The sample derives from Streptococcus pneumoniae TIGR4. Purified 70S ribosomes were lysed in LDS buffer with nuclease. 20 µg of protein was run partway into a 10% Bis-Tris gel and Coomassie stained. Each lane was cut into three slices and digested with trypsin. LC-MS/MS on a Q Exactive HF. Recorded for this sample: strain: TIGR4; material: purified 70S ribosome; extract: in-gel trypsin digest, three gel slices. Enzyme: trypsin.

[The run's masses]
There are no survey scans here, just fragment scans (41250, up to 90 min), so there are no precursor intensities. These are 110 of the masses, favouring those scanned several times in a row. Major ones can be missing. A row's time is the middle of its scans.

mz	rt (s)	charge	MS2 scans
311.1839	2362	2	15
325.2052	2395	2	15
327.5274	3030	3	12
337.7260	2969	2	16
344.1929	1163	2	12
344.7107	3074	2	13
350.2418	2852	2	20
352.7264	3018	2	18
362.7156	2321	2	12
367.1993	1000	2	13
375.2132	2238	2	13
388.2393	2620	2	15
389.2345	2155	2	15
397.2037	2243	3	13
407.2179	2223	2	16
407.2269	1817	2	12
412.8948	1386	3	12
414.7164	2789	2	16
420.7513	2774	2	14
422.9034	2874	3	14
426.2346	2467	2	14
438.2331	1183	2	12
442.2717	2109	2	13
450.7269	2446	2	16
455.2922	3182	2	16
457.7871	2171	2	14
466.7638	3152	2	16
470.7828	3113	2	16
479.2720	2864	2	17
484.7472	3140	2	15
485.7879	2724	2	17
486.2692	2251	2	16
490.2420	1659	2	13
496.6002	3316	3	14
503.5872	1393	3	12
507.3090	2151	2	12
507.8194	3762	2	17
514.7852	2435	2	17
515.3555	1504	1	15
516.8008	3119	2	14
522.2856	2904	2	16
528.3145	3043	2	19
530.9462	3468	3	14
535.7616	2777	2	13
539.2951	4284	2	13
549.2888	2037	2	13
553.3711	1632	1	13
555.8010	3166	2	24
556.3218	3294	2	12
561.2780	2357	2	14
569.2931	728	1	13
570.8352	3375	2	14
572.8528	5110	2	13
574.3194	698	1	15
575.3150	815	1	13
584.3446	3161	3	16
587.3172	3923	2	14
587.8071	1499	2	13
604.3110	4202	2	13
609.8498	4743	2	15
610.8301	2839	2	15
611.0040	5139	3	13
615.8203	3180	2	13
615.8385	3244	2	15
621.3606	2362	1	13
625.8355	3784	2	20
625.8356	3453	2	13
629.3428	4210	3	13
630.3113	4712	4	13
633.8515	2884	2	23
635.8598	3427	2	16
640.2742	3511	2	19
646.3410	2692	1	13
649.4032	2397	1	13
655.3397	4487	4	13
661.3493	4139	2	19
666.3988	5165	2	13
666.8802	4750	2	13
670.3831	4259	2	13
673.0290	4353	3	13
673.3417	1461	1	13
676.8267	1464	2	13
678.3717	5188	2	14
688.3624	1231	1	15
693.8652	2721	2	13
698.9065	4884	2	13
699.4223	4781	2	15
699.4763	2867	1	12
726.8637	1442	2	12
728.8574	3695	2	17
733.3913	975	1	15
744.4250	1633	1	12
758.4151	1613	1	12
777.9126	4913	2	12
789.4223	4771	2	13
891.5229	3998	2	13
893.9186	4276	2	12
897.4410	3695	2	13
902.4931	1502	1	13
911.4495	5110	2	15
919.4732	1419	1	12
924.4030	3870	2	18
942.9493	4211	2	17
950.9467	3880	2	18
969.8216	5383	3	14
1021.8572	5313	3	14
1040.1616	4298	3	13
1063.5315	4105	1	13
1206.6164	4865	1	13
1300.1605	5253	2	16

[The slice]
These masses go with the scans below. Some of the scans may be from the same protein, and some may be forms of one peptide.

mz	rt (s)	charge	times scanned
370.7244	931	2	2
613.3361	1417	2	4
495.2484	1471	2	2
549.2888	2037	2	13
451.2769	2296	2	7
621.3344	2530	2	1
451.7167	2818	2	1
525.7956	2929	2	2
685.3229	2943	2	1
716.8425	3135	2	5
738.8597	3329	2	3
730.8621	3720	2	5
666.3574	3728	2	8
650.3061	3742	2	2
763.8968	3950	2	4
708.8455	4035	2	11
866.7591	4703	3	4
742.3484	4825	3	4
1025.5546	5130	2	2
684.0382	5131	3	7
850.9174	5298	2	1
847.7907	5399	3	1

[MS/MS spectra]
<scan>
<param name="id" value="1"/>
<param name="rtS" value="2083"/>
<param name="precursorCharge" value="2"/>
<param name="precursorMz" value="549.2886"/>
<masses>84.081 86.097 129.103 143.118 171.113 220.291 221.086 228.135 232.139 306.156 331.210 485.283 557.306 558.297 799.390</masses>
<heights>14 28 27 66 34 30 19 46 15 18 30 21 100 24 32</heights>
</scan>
Fragment annotation: 232.139 = y2 +GR, 331.210 = y3 +V, 557.306 = y5 +PE, 799.390 = y8 +GGQ, 171.113 = b2 +GL, 228.135 = b3 +G, 143.118 = a2, 86.097 = L/I immonium
Likeliest peptide: GLGAGGQPEVGR (very high)
Source protein: Cell division protein FtsZ (ftsZ, A0A0H2UR32)

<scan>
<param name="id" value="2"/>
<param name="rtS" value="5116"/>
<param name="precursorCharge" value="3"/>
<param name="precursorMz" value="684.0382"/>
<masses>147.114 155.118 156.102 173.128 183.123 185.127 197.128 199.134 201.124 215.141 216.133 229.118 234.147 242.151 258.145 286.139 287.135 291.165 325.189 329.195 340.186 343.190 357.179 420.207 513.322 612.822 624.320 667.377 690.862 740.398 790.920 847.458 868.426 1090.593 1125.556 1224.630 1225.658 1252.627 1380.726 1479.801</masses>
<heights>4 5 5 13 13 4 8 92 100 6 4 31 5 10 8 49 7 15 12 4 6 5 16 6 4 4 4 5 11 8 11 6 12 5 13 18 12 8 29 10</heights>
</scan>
Fragment annotation: 147.114 = y1 +K, 234.147 = y2 +S, 291.165 = y3 +G, 420.207 = y4 +E, 868.426 = y8, 1125.556 = y10 +TR, 1224.630 = y11 +V, 612.822 = y11^2, 1380.726 = y13 +GV, 690.862 = y13^2, 1479.801 = y14 +V, 740.398 = y14^2, 790.920 = y15^2 +T, 847.458 = y16^2 +L, 229.118 = b2 +DL, 286.139 = b3 +G, 357.179 = b4 +A, 216.133 = y2-H2O, 201.124 = a2, 258.145 = a3, 185.127 = int AL, 197.128 = int LT-H2O, 215.141 = int LT, 242.151 = int LGA
Likeliest peptide: DLGALTVGVVTRPFGFEGSK (very high)
Source protein: Cell division protein FtsZ (ftsZ, A0A0H2UR32)

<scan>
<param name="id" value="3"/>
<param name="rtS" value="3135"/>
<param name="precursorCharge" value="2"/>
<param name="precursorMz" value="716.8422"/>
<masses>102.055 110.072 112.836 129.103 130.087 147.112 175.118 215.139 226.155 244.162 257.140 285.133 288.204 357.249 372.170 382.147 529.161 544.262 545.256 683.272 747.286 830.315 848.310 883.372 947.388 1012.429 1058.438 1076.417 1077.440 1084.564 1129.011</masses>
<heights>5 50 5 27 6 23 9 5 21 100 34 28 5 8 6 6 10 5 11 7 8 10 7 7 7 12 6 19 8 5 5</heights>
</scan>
Fragment annotation: 147.112 = y1 +K, 244.162 = y2 +P, 357.249 = y3 +L, 285.133 = b2 +HF, 747.286 = b6, 848.310 = b7 +T, 947.388 = b8 +V, 1076.417 = b9 +E, 129.103 = y1-H2O, 130.087 = y1-NH3, 226.155 = y2-H2O, 382.147 = b3-H2O, 683.272 = b6-CH4SO, 830.315 = b7-H2O, 1012.429 = b9-CH4SO, 1058.438 = b9-H2O, 257.140 = a2, 372.170 = a3, 102.055 = E immonium, 110.072 = H immonium
Likeliest peptide: HFDM[Oxidation]AETVELPK (very high)
Source protein: Cell division protein FtsZ (ftsZ, A0A0H2UR32)

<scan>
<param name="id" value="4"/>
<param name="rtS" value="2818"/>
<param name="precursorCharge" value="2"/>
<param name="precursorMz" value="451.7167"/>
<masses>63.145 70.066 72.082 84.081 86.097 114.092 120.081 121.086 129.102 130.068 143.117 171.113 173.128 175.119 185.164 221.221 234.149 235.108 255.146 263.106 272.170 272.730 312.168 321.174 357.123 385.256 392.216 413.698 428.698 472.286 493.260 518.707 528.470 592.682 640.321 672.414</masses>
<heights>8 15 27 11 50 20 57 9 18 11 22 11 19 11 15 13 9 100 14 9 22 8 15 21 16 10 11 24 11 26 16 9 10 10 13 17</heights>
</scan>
Fragment annotation: 234.149 = y2 +SK, 321.174 = y3 +S, 392.216 = y4 +A, 493.260 = y5 +T, 640.321 = y6 +F, 263.106 = b2 +DF, 129.102 = y1-H2O, 235.108 = a2, 84.081 = K-NH3 immonium, 120.081 = F immonium, 121.086 = F immonium 13C
Likeliest peptide: DFFTASSK (very high)
Source protein: Capsular polysaccharide biosynthesis protein (SP_1837, A0A0H2URM1)

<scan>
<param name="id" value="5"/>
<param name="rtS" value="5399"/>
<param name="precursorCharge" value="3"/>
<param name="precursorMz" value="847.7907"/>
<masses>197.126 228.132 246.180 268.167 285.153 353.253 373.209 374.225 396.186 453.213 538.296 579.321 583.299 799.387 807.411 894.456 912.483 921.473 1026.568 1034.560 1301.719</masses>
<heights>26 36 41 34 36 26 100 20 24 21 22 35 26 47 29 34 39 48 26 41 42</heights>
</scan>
Fragment annotation: 246.180 = y2 +VK, 579.321 = y5 +FAD, 807.411 = y7 +LD, 921.473 = y8 +N, 1034.560 = y9 +I, 1301.719 = y12 +PGL, 285.153 = b3 +QGV, 799.387 = b8, 912.483 = b9 +L, 396.186 = b4-NH3, 453.213 = b5-NH3, 894.456 = b9-H2O, 268.167 = int PGL
Likeliest peptide: QGVQGITDLITNPGLINLDFADVK (high)
Source protein: Cell division protein FtsZ (ftsZ, A0A0H2UR32)

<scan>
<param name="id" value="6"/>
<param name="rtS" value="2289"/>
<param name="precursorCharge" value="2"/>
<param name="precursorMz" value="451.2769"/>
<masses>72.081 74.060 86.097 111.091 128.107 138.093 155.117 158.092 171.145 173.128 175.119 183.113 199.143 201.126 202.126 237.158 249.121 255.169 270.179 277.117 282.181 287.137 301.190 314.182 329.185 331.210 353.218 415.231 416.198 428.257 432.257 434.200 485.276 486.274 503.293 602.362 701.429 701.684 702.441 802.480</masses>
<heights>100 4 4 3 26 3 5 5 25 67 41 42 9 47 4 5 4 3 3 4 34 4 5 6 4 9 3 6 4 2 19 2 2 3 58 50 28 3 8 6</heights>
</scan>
Fragment annotation: 175.119 = y1 +R, 331.210 = y3 +GV, 432.257 = y4 +T, 503.293 = y5 +A, 602.362 = y6 +V, 701.429 = y7 +V, 802.480 = y8 +T, 201.126 = b2 +VT, 158.092 = y1-NH3, 314.182 = y3-NH3, 415.231 = y4-NH3, 183.113 = b2-H2O, 282.181 = b3-H2O, 173.128 = a2, 199.143 = int VV, 329.185 = int VATG, 72.081 = V immonium, 74.060 = T immonium
Likeliest peptide: VTVVATGVR (very high)
Source protein: Cell division protein FtsZ (ftsZ, A0A0H2UR32)

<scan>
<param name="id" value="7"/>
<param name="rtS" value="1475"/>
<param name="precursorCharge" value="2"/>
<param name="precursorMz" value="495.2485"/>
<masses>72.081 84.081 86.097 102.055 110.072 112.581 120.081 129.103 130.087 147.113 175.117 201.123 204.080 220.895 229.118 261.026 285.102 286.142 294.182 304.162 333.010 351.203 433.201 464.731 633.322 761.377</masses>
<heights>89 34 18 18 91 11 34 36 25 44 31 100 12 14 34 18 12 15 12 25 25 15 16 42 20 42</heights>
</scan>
Fragment annotation: 175.117 = y1 +R, 304.162 = y2 +E, 433.201 = y3 +E, 633.322 = y5 +SL, 761.377 = y7 +GA, 229.118 = b2 +VE, 286.142 = b3 +G, 201.123 = a2, 72.081 = V immonium, 86.097 = L/I immonium, 102.055 = E immonium
Likeliest peptide: VEGASLEER (very high)
Source protein: Capsular polysaccharide biosynthesis protein (SP_1837, A0A0H2URM1)

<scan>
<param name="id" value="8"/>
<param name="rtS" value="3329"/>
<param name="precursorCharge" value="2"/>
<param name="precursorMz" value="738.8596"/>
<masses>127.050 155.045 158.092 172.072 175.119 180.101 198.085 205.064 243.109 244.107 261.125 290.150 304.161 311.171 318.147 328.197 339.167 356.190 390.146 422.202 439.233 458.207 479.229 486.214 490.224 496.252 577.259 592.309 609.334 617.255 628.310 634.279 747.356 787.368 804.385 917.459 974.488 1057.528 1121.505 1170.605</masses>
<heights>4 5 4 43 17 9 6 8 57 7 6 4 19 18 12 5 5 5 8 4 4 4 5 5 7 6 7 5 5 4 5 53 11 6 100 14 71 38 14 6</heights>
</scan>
Fragment annotation: 175.119 = y1 +R, 304.161 = y2 +E, 490.224 = y4 +GE, 577.259 = y5 +S, 634.279 = y6 +G, 747.356 = y7 +I, 804.385 = y8 +G, 917.459 = y9 +I, 974.488 = y10 +G, 172.072 = b2 +GN, 243.109 = b3 +A, 356.190 = b4 +L, 158.092 = y1-NH3, 617.255 = y6-NH3, 787.368 = y8-NH3, 479.229 = y10-NH3^2, 1057.528 = y11-CH4SO, 1170.605 = y12-CH4SO, 155.045 = b2-NH3, 339.167 = b4-NH3, 496.252 = b6-CH4SO, 609.334 = b7-CH4SO, 328.197 = a4, 205.064 = int M[Oxidation]G, 261.125 = int LM[Oxidation], 318.147 = int LM[Oxidation]G
Likeliest peptide: GNALM[Oxidation]GIGIGSGEER (very high)
Source protein: Cell division protein FtsZ (ftsZ, A0A0H2UR32)

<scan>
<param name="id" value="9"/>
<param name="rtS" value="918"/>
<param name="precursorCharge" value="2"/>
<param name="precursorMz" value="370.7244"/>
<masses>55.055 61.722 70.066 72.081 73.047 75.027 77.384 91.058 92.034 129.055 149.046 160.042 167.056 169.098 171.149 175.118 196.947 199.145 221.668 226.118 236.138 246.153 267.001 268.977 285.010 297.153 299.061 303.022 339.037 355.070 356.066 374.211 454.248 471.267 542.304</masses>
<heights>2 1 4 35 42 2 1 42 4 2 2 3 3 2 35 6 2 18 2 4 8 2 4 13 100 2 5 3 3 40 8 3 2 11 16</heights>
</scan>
Fragment annotation: 175.118 = y1 +R, 246.153 = y2 +A, 374.211 = y3 +Q, 471.267 = y4 +P, 236.138 = y4^2, 542.304 = y5 +A, 199.145 = b2 +VV, 454.248 = y4-NH3, 171.149 = a2, 297.153 = int APQ, 70.066 = P immonium, 72.081 = V immonium
Likeliest peptide: VVAPQAR (very high)
Source protein: Cell division protein FtsZ (ftsZ, A0A0H2UR32)

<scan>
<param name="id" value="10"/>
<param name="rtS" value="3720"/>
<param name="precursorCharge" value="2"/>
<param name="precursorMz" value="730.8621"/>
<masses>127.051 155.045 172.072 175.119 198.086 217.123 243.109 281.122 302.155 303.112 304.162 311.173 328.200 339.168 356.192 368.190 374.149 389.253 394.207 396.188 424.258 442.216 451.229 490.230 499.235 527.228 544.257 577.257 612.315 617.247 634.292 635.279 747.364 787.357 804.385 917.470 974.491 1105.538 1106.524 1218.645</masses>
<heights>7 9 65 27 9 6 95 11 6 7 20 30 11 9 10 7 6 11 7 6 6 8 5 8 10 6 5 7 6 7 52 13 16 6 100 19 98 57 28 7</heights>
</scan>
Against scan 8, the neutral mass is about 15.99 Da lighter. Shared peaks include that scan's y1, y2, y4, y5, y7, y8, y9 and y10.
Fragment annotation: 175.119 = y1 +R, 304.162 = y2 +E, 490.230 = y4 +GE, 577.257 = y5 +S, 747.364 = y7 +IG, 804.385 = y8 +G, 917.470 = y9 +I, 974.491 = y10 +G, 1105.538 = y11 +M, 172.072 = b2 +GN, 243.109 = b3 +A, 356.192 = b4 +L, 544.257 = b6 +MG, 617.247 = y6-NH3, 787.357 = y8-NH3, 155.045 = b2-NH3, 339.168 = b4-NH3, 527.228 = b6-NH3, 328.200 = a4, 302.155 = int LMG
Likeliest peptide: GNALMGIGIGSGEER (very high)
Source protein: Cell division protein FtsZ (ftsZ, A0A0H2UR32)

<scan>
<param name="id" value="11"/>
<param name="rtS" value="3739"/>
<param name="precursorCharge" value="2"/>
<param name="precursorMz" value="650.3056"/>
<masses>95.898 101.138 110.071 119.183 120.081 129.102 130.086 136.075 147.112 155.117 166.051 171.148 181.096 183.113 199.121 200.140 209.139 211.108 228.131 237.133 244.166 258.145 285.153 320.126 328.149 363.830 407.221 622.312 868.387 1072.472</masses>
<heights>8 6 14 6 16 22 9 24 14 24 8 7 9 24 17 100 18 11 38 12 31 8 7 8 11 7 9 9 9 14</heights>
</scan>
Fragment annotation: 147.112 = y1 +K, 244.166 = y2 +P, 407.221 = y3 +Y, 622.312 = y5 +TN, 868.387 = y7 +DM, 1072.472 = y9 +GF, 228.131 = b2 +NL, 285.153 = b3 +G, 129.102 = y1-H2O, 130.086 = y1-NH3, 211.108 = b2-NH3, 200.140 = a2, 120.081 = F immonium, 136.075 = Y immonium
Likeliest peptide: NLGFDMTNYPK (very high)
Source protein: Capsular polysaccharide biosynthesis protein (SP_1837, A0A0H2URM1)

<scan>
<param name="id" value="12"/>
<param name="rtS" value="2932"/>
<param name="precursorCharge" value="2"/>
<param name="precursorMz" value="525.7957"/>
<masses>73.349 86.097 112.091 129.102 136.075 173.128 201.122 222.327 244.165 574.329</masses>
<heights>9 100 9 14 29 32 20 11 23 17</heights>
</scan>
Fragment annotation: 244.165 = y2 +PK, 574.329 = y5 +TQT, 201.122 = b2 +LS, 129.102 = y1-H2O, 173.128 = a2, 86.097 = L/I immonium, 136.075 = Y immonium
Likeliest peptide: LSLYTQTPK (high)
Source protein: Capsular polysaccharide biosynthesis protein (SP_1837, A0A0H2URM1)

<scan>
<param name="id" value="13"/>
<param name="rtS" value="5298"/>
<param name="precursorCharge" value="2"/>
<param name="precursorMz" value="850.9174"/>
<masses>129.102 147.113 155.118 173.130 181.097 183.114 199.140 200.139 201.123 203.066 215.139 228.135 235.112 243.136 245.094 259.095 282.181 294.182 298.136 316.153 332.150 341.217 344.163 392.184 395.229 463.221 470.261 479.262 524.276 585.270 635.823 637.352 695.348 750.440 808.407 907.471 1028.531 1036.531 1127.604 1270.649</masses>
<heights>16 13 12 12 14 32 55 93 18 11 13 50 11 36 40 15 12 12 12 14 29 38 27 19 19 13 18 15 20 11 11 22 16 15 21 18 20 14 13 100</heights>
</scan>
Fragment annotation: 147.113 = y1 +K, 294.182 = y2 +F, 395.229 = y3 +T, 524.276 = y4 +E, 637.352 = y5 +I, 750.440 = y6 +I, 1028.531 = y8 +DY, 1127.604 = y9 +V, 201.123 = b2 +LS, 316.153 = b3 +D, 129.102 = y1-H2O, 183.114 = b2-H2O, 298.136 = b3-H2O, 173.130 = a2, 392.184 = int DYI
Likeliest peptide: LSDEEVDYIIETFK (very high)
Source protein: Capsular polysaccharide biosynthesis protein (SP_1837, A0A0H2URM1)

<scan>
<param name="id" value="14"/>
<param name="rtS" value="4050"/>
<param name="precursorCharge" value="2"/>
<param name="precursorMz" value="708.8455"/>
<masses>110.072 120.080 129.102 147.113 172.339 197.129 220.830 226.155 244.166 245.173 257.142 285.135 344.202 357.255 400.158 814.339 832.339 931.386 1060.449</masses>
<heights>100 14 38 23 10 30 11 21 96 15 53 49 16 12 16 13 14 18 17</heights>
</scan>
Relative to scan 3, this peptide measures about 15.99 Da lighter. Shared peaks include that scan's b2, y1, y2 and y3. Shifted by that mass: scan 3's b8 to 931.386.
Fragment annotation: 147.113 = y1 +K, 244.166 = y2 +P, 357.255 = y3 +L, 285.135 = b2 +HF, 400.158 = b3 +D, 832.339 = b7, 931.386 = b8 +V, 1060.449 = b9 +E, 129.102 = y1-H2O, 226.155 = y2-H2O, 257.142 = a2, 110.072 = H immonium, 120.080 = F immonium
Likeliest peptide: HFDMAETVELPK (very high)
Source protein: Cell division protein FtsZ (ftsZ, A0A0H2UR32)

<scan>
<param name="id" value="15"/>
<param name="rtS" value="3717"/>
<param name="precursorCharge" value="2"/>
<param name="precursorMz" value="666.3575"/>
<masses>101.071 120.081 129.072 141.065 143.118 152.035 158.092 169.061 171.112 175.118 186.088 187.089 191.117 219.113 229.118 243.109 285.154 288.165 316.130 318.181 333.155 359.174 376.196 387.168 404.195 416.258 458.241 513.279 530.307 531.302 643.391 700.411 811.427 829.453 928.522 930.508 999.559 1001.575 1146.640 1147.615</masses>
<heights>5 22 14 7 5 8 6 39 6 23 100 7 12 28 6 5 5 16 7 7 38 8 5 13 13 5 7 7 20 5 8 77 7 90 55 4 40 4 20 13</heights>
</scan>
Fragment annotation: 175.118 = y1 +R, 416.258 = y3 +QL, 530.307 = y4 +N, 643.391 = y5 +I, 700.411 = y6 +G, 829.453 = y7 +E, 928.522 = y8 +V, 999.559 = y9 +A, 1146.640 = y10 +F, 186.088 = b2 +GQ, 333.155 = b3 +F, 404.195 = b4 +A, 513.279 = y4-NH3, 169.061 = b2-NH3, 316.130 = b3-NH3, 387.168 = b4-NH3, 158.092 = a2, 376.196 = a4, 143.118 = int AV-CO, 171.112 = int AV, 191.117 = int FA-CO, 219.113 = int FA, 229.118 = int VE, 243.109 = int NQ, 285.154 = int GIN, 318.181 = int FAV, 101.071 = Q immonium, 120.081 = F immonium, 187.089 = b2 13C
Likeliest peptide: GQFAVEGINQLR (very high)
Source protein: Cell division protein FtsZ (ftsZ, A0A0H2UR32)

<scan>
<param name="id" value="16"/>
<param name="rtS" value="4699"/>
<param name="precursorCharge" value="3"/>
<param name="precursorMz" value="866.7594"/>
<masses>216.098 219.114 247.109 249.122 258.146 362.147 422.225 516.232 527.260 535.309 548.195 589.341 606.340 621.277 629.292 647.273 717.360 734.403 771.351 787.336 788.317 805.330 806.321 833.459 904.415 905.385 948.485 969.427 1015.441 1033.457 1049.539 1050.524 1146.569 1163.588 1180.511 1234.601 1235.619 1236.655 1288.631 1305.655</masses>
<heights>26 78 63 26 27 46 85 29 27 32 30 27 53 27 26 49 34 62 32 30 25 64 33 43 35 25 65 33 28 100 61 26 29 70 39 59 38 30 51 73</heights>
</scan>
Fragment annotation: 422.225 = y4, 535.309 = y5 +L, 606.340 = y6 +A, 734.403 = y7 +Q, 833.459 = y8 +V, 948.485 = y9 +D, 1049.539 = y10 +T, 1163.588 = y11 +N, 1234.601 = y12 +A, 1305.655 = y13 +A, 247.109 = b2 +M[Oxidation]V, 548.195 = b5 +DEG, 647.273 = b6 +V, 805.330 = b8 +TG, 904.415 = b9 +V, 1033.457 = b10 +E, 1180.511 = b11 +F, 717.360 = y7-NH3, 1146.569 = y11-NH3, 1288.631 = y13-NH3, 787.336 = b8-H2O, 1015.441 = b10-H2O, 219.114 = a2, 216.098 = int NT
Likeliest peptide: M[Oxidation]VDEGVTGVEFIAANTDVQALSSTK (very high)
Source protein: Cell division protein FtsZ (ftsZ, A0A0H2UR32)

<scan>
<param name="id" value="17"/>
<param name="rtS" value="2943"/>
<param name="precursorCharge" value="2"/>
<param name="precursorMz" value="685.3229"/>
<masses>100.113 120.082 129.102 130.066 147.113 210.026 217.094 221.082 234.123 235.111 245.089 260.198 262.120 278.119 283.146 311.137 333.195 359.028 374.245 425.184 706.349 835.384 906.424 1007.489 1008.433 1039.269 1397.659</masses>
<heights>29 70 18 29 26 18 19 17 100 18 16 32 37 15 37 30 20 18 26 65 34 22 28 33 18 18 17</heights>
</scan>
Fragment annotation: 147.113 = y1 +K, 333.195 = y2 +W, 706.349 = y7, 835.384 = y8 +E, 906.424 = y9 +A, 1007.489 = y10 +T, 262.120 = b2 +NF, 129.102 = y1-H2O, 245.089 = b2-NH3, 234.123 = a2, 120.082 = F immonium
Likeliest peptide: NFTTAEGGSATWK (very high)
Source protein: Capsular polysaccharide biosynthesis protein (SP_1837, A0A0H2URM1)

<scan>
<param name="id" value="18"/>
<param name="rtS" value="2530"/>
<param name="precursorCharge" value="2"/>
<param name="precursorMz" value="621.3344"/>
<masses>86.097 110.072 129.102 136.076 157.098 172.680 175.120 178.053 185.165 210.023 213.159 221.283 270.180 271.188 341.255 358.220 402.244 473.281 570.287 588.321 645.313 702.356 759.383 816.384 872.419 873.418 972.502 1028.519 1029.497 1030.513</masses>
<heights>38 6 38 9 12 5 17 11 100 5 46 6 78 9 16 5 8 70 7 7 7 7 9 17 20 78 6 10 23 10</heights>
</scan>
Fragment annotation: 175.120 = y1 +R, 402.244 = y3 +IN, 473.281 = y4 +A, 588.321 = y5 +N[Deamidated], 702.356 = y7 +GG, 759.383 = y8 +G, 816.384 = y9 +G, 873.418 = y10 +G, 972.502 = y11 +V, 1029.497 = y12 +G, 213.159 = b2 +VI, 270.180 = b3 +G, 185.165 = a2, 129.102 = int GV-CO, 157.098 = int GV, 86.097 = L/I immonium
Likeliest peptide: VIGVGGGGGN[Deamidated]AINR (high)
Source protein: Cell division protein FtsZ (ftsZ, A0A0H2UR32)

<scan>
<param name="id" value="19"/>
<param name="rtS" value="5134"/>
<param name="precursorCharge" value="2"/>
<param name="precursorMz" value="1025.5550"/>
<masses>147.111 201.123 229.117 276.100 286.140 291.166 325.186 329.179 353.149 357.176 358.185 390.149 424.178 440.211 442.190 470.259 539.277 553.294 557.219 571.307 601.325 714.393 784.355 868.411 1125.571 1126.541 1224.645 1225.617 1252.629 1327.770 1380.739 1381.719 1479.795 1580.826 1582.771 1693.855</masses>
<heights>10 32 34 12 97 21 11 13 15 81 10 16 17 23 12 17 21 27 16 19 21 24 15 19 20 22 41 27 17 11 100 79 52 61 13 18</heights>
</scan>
The same neutral mass as scan 2, in a different charge state and at about the same time. Recurring here: scan 2's b4, y1, y3, y8, y10, y11, y13 and y14.
Fragment annotation: 147.111 = y1 +K, 291.166 = y3 +GS, 868.411 = y8, 1125.571 = y10 +TR, 1224.645 = y11 +V, 1380.739 = y13 +GV, 1479.795 = y14 +V, 1580.826 = y15 +T, 229.117 = b2 +DL, 286.140 = b3 +G, 357.176 = b4 +A, 470.259 = b5 +L, 571.307 = b6 +T, 553.294 = b6-H2O, 201.123 = a2, 329.179 = a4
Likeliest peptide: DLGALTVGVVTRPFGFEGSK (very high)
Source protein: Cell division protein FtsZ (ftsZ, A0A0H2UR32)

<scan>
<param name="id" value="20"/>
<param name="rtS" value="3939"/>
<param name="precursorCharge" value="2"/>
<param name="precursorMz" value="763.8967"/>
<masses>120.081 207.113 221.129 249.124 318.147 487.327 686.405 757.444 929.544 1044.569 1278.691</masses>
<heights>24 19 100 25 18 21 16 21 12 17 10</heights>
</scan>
Fragment annotation: 487.327 = y5, 929.544 = y10, 1044.569 = y11 +D, 1278.691 = y13 +SF, 249.124 = b2 +TF, 318.147 = b3-H2O, 221.129 = a2, 120.081 = F immonium
Likeliest peptide: TFSFDTAAAQGAVIK (high)
Source protein: Cell division protein FtsZ (ftsZ, A0A0H2UR32)

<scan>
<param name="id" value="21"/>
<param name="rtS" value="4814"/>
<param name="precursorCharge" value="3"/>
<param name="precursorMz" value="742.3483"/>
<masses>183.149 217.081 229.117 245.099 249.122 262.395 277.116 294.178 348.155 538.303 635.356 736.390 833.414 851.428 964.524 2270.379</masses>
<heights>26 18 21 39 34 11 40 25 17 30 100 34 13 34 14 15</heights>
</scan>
Fragment annotation: 294.178 = y2 +FK, 538.303 = y4 +PF, 635.356 = y5 +P, 736.390 = y6 +T, 851.428 = y7 +D, 964.524 = y8 +L, 277.116 = b2 +FE, 348.155 = b3 +A, 833.414 = y7-H2O, 249.122 = a2, 217.081 = int DT, 229.117 = int LD
Likeliest peptide: FEAPISQDEDELDTPPFFK (high)
Source protein: Cell division protein FtsZ (ftsZ, A0A0H2UR32)

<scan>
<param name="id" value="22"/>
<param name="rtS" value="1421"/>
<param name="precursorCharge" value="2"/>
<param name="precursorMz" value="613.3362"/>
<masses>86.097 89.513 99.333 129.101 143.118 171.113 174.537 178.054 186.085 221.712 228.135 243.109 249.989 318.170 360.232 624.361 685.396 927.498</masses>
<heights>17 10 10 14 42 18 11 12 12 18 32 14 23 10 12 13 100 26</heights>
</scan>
Against scan 1, this peptide measures about 128.10 Da heavier. Recurring here: scan 1's b2 and b3. Shifted by that mass: that scan's y2 to 360.232 (y3 here), y5 to 685.396 (y6 here), y8 to 927.498 (y9 here).
Fragment annotation: 360.232 = y3 +GRK, 685.396 = y6 +PEV, 927.498 = y9 +GGQ, 171.113 = b2 +GL, 228.135 = b3 +G, 129.101 = y1-H2O, 143.118 = a2, 186.085 = int GQ, 243.109 = int GGQ, 86.097 = L/I immonium
Likeliest peptide: GLGAGGQPEVGRK (high)
Source protein: Cell division protein FtsZ (ftsZ, A0A0H2UR32)

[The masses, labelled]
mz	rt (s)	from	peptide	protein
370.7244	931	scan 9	VVAPQAR	ftsZ
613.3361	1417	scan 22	GLGAGGQPEVGRK	ftsZ
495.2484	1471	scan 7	VEGASLEER	Capsular polysaccharide biosynthesis protein (A0A0H2URM1)
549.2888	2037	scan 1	GLGAGGQPEVGR	ftsZ
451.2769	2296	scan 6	VTVVATGVR	ftsZ
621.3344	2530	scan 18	VIGVGGGGGN[Deamidated]AINR	ftsZ
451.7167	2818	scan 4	DFFTASSK	Capsular polysaccharide biosynthesis protein (A0A0H2URM1)
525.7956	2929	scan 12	LSLYTQTPK	Capsular polysaccharide biosynthesis protein (A0A0H2URM1)
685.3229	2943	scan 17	NFTTAEGGSATWK	Capsular polysaccharide biosynthesis protein (A0A0H2URM1)
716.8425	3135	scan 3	HFDM[Oxidation]AETVELPK	ftsZ
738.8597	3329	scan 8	GNALM[Oxidation]GIGIGSGEER	ftsZ
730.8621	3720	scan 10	GNALMGIGIGSGEER	ftsZ
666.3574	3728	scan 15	GQFAVEGINQLR	ftsZ
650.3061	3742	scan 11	NLGFDMTNYPK	Capsular polysaccharide biosynthesis protein (A0A0H2URM1)
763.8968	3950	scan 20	TFSFDTAAAQGAVIK	ftsZ
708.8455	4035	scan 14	HFDMAETVELPK	ftsZ
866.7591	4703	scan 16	M[Oxidation]VDEGVTGVEFIAANTDVQALSSTK	ftsZ
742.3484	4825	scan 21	FEAPISQDEDELDTPPFFK	ftsZ
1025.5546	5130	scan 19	DLGALTVGVVTRPFGFEGSK	ftsZ
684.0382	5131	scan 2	DLGALTVGVVTRPFGFEGSK	ftsZ
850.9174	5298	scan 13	LSDEEVDYIIETFK	Capsular polysaccharide biosynthesis protein (A0A0H2URM1)
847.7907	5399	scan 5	QGVQGITDLITNPGLINLDFADVK	ftsZ

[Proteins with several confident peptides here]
- Scans 1, 2, 3, 5, 6, 8, 9, 10, 14, 15, 16, 18, 19, 20, 21 and 22: 13 peptides of Cell division protein FtsZ (ftsZ, A0A0H2UR32). These scans cover residues 2-55, 69-81, 124-143, 145-156, 193-216, 223-237, 309-317, 324-330, 350-361 and 399-417 of its 419 residues.
- Scans 4, 7, 11, 12, 13 and 17: 6 peptides of Capsular polysaccharide biosynthesis protein (SP_1837, A0A0H2URM1). These scans cover residues 43-51, 150-157, 200-212, 319-327, 356-366 and 383-396 of its 408 residues.